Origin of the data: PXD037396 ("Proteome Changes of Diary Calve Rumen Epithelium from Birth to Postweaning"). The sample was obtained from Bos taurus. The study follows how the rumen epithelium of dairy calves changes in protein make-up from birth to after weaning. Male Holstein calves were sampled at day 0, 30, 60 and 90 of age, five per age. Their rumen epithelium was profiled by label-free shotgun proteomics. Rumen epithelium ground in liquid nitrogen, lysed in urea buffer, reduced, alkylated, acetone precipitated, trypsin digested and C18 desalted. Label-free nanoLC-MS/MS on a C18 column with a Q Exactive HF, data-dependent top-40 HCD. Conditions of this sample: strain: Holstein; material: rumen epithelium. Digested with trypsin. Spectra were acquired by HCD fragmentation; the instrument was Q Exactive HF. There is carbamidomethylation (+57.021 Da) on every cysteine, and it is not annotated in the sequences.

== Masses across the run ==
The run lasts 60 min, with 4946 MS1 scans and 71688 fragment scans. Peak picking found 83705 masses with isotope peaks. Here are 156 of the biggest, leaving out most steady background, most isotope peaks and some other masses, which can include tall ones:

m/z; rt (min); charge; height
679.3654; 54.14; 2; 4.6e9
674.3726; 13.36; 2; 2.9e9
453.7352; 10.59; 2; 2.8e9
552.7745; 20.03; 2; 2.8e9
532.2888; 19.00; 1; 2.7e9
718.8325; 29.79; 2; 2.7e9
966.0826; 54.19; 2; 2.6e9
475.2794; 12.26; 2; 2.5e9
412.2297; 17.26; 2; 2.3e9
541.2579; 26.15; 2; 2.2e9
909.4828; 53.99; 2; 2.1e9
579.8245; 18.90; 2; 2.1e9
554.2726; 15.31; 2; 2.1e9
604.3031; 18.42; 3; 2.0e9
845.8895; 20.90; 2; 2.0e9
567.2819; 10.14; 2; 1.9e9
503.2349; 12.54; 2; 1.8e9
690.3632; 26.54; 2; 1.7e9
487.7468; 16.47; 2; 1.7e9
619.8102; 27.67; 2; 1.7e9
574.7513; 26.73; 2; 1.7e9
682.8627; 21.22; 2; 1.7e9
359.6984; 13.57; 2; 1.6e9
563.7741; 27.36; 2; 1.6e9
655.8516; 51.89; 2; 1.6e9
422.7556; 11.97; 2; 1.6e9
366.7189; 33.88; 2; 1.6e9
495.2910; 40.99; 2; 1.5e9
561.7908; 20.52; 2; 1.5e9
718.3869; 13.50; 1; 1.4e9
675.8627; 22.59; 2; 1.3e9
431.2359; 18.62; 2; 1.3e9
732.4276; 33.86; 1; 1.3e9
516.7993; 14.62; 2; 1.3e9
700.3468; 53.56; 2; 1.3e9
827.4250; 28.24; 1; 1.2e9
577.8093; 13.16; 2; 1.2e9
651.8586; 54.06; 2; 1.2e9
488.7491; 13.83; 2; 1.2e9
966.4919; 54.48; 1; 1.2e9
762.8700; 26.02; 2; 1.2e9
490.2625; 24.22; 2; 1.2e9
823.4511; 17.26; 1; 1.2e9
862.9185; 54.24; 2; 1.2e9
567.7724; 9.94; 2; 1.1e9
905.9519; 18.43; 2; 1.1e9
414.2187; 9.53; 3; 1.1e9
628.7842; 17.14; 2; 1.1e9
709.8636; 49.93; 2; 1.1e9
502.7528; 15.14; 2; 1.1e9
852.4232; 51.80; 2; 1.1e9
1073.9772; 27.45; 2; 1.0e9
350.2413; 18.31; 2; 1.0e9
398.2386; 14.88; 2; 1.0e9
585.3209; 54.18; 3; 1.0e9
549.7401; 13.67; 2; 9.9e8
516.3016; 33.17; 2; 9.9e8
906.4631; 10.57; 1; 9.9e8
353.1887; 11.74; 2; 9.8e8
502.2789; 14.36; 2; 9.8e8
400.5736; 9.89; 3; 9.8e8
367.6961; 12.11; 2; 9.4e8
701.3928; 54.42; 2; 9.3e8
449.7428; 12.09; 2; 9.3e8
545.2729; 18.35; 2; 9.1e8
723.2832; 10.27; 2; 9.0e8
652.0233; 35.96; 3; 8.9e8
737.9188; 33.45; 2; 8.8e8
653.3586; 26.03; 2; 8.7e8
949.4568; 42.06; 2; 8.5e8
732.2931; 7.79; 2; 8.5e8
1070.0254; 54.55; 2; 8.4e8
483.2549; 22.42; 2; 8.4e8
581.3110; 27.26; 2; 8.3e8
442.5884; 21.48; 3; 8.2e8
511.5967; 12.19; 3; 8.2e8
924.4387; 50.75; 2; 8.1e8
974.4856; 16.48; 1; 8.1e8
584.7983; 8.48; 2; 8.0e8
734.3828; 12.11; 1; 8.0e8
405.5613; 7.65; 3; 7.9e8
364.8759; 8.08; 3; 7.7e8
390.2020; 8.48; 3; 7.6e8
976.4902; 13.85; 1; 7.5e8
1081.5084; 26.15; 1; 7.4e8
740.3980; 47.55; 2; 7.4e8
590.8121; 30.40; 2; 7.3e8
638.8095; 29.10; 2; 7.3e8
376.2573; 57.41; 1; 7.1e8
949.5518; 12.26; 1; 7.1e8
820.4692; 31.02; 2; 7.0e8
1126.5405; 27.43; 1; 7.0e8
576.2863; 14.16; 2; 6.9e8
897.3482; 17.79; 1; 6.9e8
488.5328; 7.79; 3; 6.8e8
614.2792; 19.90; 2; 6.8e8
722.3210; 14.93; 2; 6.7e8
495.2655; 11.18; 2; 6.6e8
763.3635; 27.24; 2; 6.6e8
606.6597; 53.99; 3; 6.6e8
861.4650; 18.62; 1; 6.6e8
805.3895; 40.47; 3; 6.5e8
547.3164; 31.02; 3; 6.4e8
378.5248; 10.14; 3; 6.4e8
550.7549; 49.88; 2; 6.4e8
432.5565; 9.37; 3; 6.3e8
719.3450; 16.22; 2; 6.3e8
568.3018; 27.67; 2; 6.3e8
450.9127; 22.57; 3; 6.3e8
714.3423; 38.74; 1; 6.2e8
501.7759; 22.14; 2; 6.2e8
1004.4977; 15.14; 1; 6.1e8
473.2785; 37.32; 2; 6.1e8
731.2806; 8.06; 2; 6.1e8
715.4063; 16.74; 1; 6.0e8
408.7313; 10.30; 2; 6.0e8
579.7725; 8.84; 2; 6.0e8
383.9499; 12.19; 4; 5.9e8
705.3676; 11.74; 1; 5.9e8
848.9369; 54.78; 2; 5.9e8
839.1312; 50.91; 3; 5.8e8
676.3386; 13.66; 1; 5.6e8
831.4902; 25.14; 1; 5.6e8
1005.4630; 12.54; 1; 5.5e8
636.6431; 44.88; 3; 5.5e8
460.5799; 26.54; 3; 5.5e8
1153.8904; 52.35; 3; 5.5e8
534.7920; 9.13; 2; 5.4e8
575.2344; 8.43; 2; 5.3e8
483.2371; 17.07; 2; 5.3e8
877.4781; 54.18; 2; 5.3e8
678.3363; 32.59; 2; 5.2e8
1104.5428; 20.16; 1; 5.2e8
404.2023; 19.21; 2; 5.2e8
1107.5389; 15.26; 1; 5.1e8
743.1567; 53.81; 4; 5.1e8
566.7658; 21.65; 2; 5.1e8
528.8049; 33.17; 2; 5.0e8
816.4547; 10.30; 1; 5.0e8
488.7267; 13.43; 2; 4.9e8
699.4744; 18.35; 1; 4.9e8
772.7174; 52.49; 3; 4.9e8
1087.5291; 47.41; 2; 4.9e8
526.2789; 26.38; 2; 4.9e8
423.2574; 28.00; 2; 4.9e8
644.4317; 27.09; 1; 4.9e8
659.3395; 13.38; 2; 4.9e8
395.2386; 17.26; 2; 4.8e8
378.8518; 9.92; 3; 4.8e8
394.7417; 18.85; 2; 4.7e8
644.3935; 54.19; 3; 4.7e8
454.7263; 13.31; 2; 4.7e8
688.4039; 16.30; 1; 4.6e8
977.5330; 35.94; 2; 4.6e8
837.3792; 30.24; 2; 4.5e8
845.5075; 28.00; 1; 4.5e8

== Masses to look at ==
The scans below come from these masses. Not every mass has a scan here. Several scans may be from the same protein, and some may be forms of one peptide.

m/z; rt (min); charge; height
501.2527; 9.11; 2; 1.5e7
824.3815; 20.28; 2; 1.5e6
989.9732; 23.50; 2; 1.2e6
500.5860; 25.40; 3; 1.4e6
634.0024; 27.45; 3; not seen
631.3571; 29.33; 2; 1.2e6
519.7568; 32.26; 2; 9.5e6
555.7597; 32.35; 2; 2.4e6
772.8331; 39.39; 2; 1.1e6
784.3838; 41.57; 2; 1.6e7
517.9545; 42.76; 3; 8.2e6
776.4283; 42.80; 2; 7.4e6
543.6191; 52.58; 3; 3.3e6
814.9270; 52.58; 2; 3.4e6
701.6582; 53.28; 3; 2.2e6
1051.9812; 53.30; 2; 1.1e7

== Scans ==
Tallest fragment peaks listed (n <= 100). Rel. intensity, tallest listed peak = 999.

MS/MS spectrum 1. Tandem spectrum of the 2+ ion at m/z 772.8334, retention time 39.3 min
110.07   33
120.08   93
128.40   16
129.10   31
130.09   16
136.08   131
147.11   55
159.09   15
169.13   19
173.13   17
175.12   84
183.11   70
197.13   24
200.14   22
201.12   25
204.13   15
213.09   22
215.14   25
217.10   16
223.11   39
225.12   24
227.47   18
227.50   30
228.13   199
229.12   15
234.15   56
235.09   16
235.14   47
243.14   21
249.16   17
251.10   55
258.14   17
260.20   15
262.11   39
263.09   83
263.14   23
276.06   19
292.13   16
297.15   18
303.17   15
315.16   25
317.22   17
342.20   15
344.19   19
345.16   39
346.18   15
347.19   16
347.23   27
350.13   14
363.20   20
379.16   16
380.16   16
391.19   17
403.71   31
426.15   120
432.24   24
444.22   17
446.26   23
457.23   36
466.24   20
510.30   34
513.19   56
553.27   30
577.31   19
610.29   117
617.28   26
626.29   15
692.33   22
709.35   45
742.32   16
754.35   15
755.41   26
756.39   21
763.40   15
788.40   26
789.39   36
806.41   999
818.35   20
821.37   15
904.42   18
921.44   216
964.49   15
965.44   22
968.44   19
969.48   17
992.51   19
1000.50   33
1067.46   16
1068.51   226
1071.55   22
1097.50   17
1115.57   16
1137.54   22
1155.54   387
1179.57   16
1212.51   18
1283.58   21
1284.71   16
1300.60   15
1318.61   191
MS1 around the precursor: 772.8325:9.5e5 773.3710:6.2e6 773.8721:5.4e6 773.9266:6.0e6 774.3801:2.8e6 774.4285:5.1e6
Peak labels: {"y1 +K": 147.11, "y4 +VAE": 446.26, "y5 +M": 577.31, "y6 +N(deam)": 692.33, "y7 +E": 821.37, "y8 +F": 968.44, "y9 +E": 1097.50, "y10 +D": 1212.51, "b2 +FN": 262.11, "y1-H2O": 129.10, "y1-NH3": 130.09, "y2-H2O": 258.14, "imm F": 120.08}
Sequence: FNADEFEN(deam)MVAEK
Certainty: 90%

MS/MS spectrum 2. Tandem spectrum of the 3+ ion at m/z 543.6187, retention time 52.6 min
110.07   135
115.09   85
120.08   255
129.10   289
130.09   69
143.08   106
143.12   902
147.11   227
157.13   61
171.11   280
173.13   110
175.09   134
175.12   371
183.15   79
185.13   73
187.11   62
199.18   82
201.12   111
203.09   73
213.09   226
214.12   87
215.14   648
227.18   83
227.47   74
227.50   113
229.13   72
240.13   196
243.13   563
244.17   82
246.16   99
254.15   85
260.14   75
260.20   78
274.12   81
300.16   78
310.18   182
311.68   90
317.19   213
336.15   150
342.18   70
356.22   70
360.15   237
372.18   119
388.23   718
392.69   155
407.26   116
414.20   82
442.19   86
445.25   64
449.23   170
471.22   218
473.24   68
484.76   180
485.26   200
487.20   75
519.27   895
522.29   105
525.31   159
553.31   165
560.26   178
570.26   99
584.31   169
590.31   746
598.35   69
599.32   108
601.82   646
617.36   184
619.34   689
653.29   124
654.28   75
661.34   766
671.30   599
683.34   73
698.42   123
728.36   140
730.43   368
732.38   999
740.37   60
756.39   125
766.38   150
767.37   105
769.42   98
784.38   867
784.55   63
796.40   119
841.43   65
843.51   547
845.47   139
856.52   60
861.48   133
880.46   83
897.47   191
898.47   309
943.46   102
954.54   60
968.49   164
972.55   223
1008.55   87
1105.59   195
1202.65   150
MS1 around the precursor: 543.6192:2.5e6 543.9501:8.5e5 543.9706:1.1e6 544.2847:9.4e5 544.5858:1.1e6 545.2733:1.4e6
Peak labels: {"y1 +R": 175.12, "y2 +A": 246.16, "y3 +A": 317.19, "y4 +A": 388.23, "y5 +M": 519.27, "y5++": 260.14, "y6 +A": 590.31, "y7 +A": 661.34, "y8 +A": 732.38, "y9 +L": 845.47, "b4": 414.20, "b6 +EQ": 671.30, "b7 +L": 784.38, "b8 +L": 897.47, "b9 +A": 968.49, "y2-NH3": 229.13, "y3-NH3": 300.16, "y12-H2O++": 599.32, "b6-H2O": 653.29, "b6-NH3": 654.28, "b7-H2O": 766.38, "a2": 171.11, "a7": 756.39, "int. AAA": 214.12, "int. AAM": 274.12, "int. PSQE": 442.19, "int. PSQEQL": 683.34}
Sequence: TPSQEQLLAAAMAAAR
Certainty: 98%
Apparently also in the isolation window: GIEKPPFELPDFIK/3 at m/z 543.97, with y1 147.11, y2 260.20, y3 407.26, y4 522.29, b5 525.31, y5 619.34, b7 769.42, y7 861.48, b8 898.47, y9 1105.59

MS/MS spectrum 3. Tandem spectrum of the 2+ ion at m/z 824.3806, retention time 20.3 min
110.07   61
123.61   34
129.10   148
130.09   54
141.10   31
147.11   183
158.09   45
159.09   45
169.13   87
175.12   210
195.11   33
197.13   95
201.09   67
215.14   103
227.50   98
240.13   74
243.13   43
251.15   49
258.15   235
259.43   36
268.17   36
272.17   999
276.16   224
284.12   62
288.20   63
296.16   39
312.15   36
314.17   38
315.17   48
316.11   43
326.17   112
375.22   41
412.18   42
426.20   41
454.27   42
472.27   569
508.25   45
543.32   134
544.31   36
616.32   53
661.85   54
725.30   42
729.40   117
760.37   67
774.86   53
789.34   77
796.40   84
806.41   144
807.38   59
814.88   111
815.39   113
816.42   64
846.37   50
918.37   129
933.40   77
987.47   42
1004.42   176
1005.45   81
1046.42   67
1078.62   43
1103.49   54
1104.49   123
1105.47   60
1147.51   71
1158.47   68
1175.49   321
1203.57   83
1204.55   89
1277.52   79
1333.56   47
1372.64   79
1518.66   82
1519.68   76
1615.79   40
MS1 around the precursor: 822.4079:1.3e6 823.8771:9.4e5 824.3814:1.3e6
Peak labels: {"y1 +K": 147.11, "y2 +E": 276.16, "y3 +V": 375.22, "y4 +P": 472.27, "y5 +A": 543.32, "y6 +W": 729.40, "y8 +EE": 987.47, "y10 +SE": 1203.57, "y13 +GEE": 1518.66, "b3 +KGE": 315.17, "b7": 789.34, "b8 +E": 918.37, "b10 +WA": 1175.49, "y1-H2O": 129.10, "y1-NH3": 130.09, "y2-H2O": 258.15, "y4-H2O": 454.27, "b4-H2O": 426.20, "b10-NH3": 1158.47, "p-H2O++": 814.88, "int. APV": 268.17, "int. GEE": 316.11, "int. PVE": 326.17, "imm W": 159.09}
Sequence: KGEESEEEWAPVEK isolated at M+1
Certainty: 99%

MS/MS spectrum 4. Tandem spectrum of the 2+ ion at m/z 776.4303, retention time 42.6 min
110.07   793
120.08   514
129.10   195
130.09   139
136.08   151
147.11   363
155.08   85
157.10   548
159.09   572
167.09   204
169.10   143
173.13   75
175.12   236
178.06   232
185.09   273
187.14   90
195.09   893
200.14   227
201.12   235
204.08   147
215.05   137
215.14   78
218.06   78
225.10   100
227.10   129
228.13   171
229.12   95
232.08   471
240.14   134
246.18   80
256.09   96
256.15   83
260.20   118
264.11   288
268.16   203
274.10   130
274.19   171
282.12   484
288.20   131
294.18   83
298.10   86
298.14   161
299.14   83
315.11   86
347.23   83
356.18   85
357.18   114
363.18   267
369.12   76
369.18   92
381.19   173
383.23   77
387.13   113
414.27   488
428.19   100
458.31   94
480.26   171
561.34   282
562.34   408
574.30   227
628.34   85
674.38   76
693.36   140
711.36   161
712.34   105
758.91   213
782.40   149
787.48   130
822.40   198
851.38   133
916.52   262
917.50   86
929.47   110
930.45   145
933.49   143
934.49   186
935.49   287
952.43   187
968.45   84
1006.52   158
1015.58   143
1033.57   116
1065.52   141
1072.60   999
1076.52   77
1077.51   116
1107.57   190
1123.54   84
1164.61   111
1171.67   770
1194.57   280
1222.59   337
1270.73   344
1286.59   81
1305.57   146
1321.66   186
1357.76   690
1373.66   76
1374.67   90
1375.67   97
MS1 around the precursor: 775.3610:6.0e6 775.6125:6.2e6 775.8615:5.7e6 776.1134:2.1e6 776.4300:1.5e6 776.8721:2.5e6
Peak labels: {"y1 +R": 175.12, "y2 +I": 288.20, "y4 +LG": 458.31, "y6 +SE": 674.38, "y8 +EI": 916.52, "y9 +V": 1015.58, "y10 +G": 1072.60, "y11 +V": 1171.67, "y12 +V": 1270.73, "y13 +S": 1357.76, "b2 +GH": 195.09, "b3 +S": 282.12, "b4 +V": 381.19, "b5 +V": 480.26, "b3-H2O": 264.11, "b4-H2O": 363.18, "a2": 167.09, "imm H": 110.07}
Sequence: GHSVVGVEISELGIR
Certainty: 99%
Apparently also in the isolation window: SPWGCVGHGALYHSQSPEAFFAHCPGIK/4 at m/z 775.11, with y1 147.11, b2 185.09, y2 260.20, y4 414.27, b4 428.19, y6 711.36, y7 782.40, y8 929.47, y12 1373.66

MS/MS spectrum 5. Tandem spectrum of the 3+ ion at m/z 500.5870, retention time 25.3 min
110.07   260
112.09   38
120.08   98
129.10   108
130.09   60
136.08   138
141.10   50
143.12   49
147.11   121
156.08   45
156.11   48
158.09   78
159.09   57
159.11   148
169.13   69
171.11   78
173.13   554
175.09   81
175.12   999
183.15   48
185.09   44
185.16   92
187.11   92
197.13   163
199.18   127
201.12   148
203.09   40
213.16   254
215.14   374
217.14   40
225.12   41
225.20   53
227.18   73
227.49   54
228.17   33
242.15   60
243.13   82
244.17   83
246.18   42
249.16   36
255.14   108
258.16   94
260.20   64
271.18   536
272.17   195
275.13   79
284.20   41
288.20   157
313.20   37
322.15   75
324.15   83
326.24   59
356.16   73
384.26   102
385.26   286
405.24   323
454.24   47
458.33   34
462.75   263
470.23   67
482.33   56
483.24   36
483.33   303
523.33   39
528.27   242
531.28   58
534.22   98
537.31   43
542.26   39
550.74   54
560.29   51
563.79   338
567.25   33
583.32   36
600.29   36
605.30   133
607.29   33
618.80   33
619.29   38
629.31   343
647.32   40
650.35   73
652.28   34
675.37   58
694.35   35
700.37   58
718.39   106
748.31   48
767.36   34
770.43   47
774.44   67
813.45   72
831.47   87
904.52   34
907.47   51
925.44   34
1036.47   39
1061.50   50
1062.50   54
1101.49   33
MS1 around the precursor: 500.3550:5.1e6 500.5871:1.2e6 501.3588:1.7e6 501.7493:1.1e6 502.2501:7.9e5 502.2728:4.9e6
Peak labels: {"y1 +R": 175.12, "y2 +P": 272.17, "y3 +I": 385.26, "y7++": 405.24, "y8++ +N(deam)": 462.75, "y9++ +M": 528.27, "y10++ +A": 563.79, "y11++ +M": 629.31, "b2 +EI": 243.13, "y1-NH3": 158.09, "y2-NH3": 255.14, "y8-NH3": 907.47, "y8-NH3++": 454.24, "b2-H2O": 225.12, "b3-H2O": 356.16, "a2": 215.14, "imm R-NH3": 112.09}
Sequence: EIMAMN(deam)GNRPIPR
Certainty: 95%

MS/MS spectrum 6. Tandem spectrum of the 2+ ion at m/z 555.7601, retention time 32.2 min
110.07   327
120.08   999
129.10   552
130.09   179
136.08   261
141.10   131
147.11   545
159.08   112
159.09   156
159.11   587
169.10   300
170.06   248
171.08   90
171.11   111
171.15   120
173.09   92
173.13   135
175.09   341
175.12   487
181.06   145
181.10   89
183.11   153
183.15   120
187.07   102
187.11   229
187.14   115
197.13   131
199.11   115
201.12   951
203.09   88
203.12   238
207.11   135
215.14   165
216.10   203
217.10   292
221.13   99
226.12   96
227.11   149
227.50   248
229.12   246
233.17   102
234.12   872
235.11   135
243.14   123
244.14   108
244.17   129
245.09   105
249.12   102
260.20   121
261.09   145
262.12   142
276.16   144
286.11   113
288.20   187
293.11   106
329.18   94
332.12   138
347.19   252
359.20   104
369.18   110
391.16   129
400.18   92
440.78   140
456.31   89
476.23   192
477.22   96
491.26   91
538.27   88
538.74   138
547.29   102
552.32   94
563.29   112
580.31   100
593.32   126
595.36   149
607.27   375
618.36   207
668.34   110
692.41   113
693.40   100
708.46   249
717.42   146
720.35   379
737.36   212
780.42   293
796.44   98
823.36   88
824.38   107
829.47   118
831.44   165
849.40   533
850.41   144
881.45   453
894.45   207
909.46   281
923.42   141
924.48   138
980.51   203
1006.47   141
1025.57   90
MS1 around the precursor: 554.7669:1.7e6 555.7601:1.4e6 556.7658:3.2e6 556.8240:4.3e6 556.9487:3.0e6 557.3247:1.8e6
Peak labels: {"y1 +K": 147.11, "y2 +E": 276.16, "y3 +A": 347.19, "y4 +E": 476.23, "y5 +M": 607.27, "y6 +L": 720.35, "y7 +E": 849.40, "b2 +NF": 262.12, "b3 +E": 391.16, "y1-H2O": 129.10, "y1-NH3": 130.09, "y3-H2O": 329.18, "b2-NH3": 245.09, "a2": 234.12, "int. MEA": 332.12, "imm F": 120.08}
Sequence: NFELMEAEK
Certainty: 99%

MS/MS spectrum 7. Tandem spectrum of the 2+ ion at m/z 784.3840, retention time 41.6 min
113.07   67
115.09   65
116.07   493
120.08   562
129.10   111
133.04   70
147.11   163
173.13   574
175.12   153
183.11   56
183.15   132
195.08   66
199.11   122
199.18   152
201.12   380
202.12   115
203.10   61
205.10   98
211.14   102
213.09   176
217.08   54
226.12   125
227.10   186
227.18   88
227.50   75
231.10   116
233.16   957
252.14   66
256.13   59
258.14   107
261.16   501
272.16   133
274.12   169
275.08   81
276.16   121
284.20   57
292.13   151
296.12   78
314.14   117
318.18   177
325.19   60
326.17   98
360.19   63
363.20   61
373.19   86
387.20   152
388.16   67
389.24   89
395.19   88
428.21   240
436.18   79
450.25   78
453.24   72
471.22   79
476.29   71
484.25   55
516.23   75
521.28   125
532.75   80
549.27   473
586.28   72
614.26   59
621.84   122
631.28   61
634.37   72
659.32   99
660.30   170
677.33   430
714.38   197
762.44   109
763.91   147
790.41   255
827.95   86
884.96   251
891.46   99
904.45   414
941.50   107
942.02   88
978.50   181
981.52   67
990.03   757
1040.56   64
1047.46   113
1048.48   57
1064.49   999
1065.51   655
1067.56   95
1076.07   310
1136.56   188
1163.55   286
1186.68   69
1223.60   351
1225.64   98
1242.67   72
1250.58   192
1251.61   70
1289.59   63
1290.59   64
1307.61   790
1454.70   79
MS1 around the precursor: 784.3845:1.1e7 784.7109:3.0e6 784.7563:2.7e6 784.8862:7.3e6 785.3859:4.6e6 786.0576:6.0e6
Peak labels: {"y1 +K": 147.11, "y2 +E": 276.16, "y3 +L": 389.24, "y4 +C": 549.27, "y5 +Q": 677.33, "y6 +I": 790.41, "y7 +N": 904.45, "y8 +C": 1064.49, "y8++": 532.75, "y9 +V": 1163.55, "y10 +S": 1250.58, "y11 +G": 1307.61, "b2 +LF": 261.16, "b3 +G": 318.18, "y1-H2O": 129.10, "y2-H2O": 258.14, "y5-H2O": 659.32, "y5-NH3": 660.30, "y8-NH3": 1047.46, "y11-H2O": 1289.59, "b4-H2O": 387.20, "a2": 233.16, "int. FG": 205.10, "int. CL": 274.12, "int. CN": 275.08, "int. FGS": 292.13, "int. CNI": 388.16, "int. CNIQ": 516.23, "imm F": 120.08, "imm C(cam)": 133.04, "y11-H2O isotope": 1290.59}
Sequence: LFGSVCNIQCLEK
Certainty: 99%

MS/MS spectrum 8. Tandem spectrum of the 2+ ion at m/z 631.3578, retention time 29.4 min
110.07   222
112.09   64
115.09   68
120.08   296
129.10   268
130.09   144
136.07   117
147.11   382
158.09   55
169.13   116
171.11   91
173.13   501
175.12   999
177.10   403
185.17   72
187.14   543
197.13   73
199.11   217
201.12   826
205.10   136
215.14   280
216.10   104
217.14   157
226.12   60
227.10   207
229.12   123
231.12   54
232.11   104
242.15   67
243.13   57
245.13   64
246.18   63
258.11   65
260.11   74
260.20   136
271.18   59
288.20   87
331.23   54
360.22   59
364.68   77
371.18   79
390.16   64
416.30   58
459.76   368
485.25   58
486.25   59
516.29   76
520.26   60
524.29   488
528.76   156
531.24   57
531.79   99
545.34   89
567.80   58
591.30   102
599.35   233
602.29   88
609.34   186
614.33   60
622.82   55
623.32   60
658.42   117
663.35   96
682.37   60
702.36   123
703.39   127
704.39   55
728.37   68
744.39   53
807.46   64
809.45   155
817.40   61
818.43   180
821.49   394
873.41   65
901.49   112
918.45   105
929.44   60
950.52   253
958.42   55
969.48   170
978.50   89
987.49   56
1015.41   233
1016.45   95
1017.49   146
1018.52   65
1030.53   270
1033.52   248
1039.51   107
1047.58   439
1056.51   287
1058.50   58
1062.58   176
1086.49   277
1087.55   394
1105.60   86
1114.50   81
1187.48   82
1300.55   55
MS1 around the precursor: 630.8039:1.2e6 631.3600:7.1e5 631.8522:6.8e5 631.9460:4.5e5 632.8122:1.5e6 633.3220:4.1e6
Peak labels: {"y1 +R": 175.12, "y3 +LK": 416.30, "y4 +E": 545.34, "y5 +L": 658.42, "y6 +Y": 821.49, "y7 +E": 950.52, "y8 +P": 1047.58, "y8++": 524.29, "b2 +LT": 215.14, "y1-NH3": 158.09, "b2-H2O": 197.13, "a2": 187.14, "int. PEY": 390.16, "imm R-NH3": 112.09, "imm Y": 136.07}
Sequence: LTPEYLELKR
Certainty: 95%

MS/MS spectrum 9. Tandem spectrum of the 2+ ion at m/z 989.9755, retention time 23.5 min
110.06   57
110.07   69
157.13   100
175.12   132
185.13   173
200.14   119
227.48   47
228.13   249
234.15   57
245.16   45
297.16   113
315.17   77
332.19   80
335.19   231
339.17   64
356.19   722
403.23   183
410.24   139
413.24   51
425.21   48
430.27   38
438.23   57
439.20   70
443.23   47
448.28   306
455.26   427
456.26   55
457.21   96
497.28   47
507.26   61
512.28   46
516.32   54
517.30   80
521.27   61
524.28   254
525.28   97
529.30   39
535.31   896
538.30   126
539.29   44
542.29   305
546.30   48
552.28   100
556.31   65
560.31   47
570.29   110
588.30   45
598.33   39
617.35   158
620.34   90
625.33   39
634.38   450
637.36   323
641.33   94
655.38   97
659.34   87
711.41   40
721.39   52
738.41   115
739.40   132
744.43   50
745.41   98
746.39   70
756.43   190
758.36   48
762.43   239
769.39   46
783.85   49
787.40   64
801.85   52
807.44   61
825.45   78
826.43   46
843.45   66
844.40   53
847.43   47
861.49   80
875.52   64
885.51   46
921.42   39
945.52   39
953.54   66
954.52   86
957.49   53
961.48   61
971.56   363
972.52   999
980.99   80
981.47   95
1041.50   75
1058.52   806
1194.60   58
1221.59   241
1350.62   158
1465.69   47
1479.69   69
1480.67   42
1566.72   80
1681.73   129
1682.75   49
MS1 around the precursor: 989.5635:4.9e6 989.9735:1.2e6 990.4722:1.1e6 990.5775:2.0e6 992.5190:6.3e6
Peak labels: {"y1 +R": 175.12, "y4 +QKD": 546.30, "y6 +EA": 746.39, "y7 +T": 847.43, "y8 +N": 961.48, "y9 +P": 1058.52, "y10 +Y": 1221.59, "y11 +E": 1350.62, "y12 +E": 1479.69, "y13 +S": 1566.72, "y13++": 783.85, "y14 +D": 1681.73, "b2 +AL": 185.13, "b4 +LD": 413.24, "b7 +SEE": 758.36, "b8 +Y": 921.42, "y9-NH3": 1041.50, "a2": 157.13, "p-NH3++": 981.47}
Sequence: ALLDSEEYPNTEAQKDR
Certainty: 99%

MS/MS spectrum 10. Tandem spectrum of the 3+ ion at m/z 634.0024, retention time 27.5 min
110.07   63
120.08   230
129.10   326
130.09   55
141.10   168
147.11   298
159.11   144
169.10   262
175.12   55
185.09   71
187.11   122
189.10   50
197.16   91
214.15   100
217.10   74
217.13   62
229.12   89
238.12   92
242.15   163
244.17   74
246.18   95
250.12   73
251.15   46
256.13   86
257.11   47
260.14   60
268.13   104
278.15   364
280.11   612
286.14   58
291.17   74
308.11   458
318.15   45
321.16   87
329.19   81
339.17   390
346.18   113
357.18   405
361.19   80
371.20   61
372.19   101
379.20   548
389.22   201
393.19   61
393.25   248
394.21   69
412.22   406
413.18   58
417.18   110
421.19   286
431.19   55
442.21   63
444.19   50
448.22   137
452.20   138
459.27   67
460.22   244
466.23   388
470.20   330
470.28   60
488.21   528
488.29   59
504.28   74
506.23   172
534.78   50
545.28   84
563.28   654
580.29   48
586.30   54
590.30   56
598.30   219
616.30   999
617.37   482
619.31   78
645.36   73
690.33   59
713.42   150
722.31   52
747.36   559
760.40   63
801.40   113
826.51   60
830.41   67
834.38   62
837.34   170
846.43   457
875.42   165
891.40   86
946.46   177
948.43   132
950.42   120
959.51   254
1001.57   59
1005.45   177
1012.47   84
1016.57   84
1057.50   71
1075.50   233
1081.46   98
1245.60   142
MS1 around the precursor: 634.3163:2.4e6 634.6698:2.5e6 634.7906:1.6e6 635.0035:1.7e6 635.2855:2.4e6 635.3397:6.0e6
Peak labels: {"y1 +K": 147.11, "y5": 645.36, "y6 +D": 760.40, "y7 +D": 875.42, "y8 +A": 946.46, "y9 +E": 1075.50, "y11 +GI": 1245.60, "y1-H2O": 129.10, "y1-NH3": 130.09, "y6-NH3++": 372.19, "y9-H2O": 1057.50}
Sequence: KILNSVGIEADDDRLNK
Certainty: 90%
Apparently also in the isolation window: CFIVGADNVGSK/2 at m/z 633.81, with y3 291.17, b2 308.11, b3 421.19, y5 504.28, y6 619.31, y8 747.36, y9 846.43, y10 959.51

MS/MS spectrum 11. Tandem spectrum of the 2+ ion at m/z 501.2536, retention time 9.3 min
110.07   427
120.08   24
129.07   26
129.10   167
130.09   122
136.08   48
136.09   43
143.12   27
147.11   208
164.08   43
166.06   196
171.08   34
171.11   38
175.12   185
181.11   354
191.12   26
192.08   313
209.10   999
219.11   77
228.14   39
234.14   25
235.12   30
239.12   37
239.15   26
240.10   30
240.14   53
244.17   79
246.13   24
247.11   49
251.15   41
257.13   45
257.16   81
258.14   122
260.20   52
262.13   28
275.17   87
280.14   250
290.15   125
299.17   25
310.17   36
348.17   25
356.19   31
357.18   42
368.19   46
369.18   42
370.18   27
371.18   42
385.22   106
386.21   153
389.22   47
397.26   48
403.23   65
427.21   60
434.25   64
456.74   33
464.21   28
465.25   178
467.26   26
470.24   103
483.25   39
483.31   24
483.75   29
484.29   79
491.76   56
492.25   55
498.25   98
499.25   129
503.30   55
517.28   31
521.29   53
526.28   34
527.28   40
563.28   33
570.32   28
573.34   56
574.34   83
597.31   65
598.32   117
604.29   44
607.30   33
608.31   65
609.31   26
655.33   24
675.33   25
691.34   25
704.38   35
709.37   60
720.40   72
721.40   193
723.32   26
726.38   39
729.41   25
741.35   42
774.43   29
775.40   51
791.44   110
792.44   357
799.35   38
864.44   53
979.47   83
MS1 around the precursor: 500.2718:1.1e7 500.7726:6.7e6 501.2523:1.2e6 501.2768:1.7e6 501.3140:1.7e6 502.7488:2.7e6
Peak labels: {"y1 +K": 147.11, "y2 +I": 260.20, "y5 +SSS": 521.29, "y6 +S": 608.31, "y7 +T": 709.37, "y1-H2O": 129.10, "y1-NH3": 130.09, "imm Y": 136.08}
Sequence: QYTSSSSIK isolated at M+1
Certainty: 75%

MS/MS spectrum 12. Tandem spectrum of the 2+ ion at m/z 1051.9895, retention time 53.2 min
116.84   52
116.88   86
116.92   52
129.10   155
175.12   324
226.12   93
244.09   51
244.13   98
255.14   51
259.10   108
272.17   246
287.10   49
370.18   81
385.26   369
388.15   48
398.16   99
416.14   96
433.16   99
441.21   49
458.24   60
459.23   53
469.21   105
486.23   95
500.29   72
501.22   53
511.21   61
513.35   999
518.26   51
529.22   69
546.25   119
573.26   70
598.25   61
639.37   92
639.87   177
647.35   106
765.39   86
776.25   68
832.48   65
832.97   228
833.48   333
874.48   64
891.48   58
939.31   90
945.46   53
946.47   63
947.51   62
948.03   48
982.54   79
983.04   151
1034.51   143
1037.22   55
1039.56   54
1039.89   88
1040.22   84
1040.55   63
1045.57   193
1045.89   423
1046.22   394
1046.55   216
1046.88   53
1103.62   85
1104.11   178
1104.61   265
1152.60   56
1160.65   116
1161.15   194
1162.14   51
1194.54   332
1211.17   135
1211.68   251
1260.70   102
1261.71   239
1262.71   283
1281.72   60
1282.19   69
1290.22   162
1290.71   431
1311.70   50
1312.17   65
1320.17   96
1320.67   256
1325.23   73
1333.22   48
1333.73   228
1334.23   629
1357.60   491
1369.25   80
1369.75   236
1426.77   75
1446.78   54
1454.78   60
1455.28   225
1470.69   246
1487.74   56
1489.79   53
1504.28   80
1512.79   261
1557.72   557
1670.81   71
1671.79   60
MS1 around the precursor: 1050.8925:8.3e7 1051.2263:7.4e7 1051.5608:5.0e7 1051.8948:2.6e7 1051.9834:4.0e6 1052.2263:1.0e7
Peak labels: {"y1 +R": 175.12, "y2 +P": 272.17, "y3 +L": 385.26, "y4 +D": 500.29, "y5 +F": 647.35, "y7 +NL": 874.48, "y8 +C": 1034.51, "y9 +C": 1194.54, "y10 +Y": 1357.60, "y11 +L": 1470.69, "y12 +S": 1557.72, "y13 +I": 1670.81, "b5": 433.16, "b6 +I": 546.25, "y2-NH3": 255.14, "b3-H2O": 244.09, "b5-NH3": 416.14, "b6-NH3": 529.22, "a6": 518.26, "int. SGN": 259.10}
Sequence: SSSGNISLYCCNLFDLPR
Certainty: 99%
Apparently also in the isolation window: KDGNASGTTLLEALDCILPPTRPTDKPLR/3 at m/z 1050.56, with b2 244.13, b5 486.23, y4 513.35, b6 573.26, b10 945.46

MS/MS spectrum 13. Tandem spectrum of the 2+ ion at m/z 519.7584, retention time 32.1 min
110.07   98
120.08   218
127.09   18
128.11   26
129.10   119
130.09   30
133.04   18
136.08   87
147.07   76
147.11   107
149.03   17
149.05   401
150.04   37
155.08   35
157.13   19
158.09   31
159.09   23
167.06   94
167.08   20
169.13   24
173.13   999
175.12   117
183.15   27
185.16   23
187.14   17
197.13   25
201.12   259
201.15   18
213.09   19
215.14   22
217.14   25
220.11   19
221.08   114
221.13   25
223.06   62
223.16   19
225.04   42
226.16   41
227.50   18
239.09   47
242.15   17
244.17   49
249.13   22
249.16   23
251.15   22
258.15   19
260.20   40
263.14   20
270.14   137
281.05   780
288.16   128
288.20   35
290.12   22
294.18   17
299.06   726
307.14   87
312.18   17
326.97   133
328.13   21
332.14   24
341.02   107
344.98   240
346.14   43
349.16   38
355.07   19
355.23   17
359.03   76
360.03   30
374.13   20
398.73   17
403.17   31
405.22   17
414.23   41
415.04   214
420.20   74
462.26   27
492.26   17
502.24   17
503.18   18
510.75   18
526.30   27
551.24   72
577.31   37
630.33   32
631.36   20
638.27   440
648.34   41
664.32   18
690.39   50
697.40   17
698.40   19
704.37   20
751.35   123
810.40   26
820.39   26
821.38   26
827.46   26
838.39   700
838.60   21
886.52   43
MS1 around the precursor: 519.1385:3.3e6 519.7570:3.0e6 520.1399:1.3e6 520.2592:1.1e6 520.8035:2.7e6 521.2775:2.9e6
Peak labels: no ion series assigned
Sequence: unassigned

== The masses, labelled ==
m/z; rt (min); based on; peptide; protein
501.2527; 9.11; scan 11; QYTSSSSIK isolated at M+1 (uncertain); KRT14 (or a close relative), if the peptide is right
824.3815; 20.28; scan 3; KGEESEEEWAPVEK isolated at M+1; AEBP1
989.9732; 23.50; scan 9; ALLDSEEYPNTEAQKDR; TPMT
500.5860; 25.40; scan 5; EIMAMN(deam)GNRPIPR; AEBP1
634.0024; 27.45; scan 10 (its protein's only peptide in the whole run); KILNSVGIEADDDRLNK; Large ribosomal subunit protein P2 (A1XEE1) (rests on one peptide)
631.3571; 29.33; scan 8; LTPEYLELKR; ERLIN1
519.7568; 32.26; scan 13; unknown; -
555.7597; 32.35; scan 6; NFELMEAEK; ERLIN1
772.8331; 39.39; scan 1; FNADEFEN(deam)MVAEK; RPL10
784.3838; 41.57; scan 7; LFGSVCNIQCLEK; TPMT
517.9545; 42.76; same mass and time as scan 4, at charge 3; GHSVVGVEISELGIR; TPMT
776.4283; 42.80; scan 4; GHSVVGVEISELGIR; TPMT
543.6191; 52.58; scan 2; TPSQEQLLAAAMAAAR; AEBP1
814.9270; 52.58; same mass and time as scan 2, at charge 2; TPSQEQLLAAAMAAAR; AEBP1
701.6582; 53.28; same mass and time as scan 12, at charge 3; SSSGNISLYCCNLFDLPR; TPMT
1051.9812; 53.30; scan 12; SSSGNISLYCCNLFDLPR; TPMT

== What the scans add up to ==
- Scans 2, 3 and 5: 3 peptides of Adipocyte enhancer-binding protein 1 (AEBP1, F1N1C7). These scans cover residues 393-406, 802-817 and 1016-1028 of its 1170 residues.
- Scans 4, 7, 9 and 12: 4 peptides of Thiopurine S-methyltransferase (TPMT, Q17QQ2). These scans cover residues 6-22, 83-97, 123-140 and 207-219 of its 245 residues.
- Scans 6 and 8: 2 peptides of Erlin (ERLIN1, G3N0U8). These scans cover residues 184-192 and 278-287 of its 348 residues.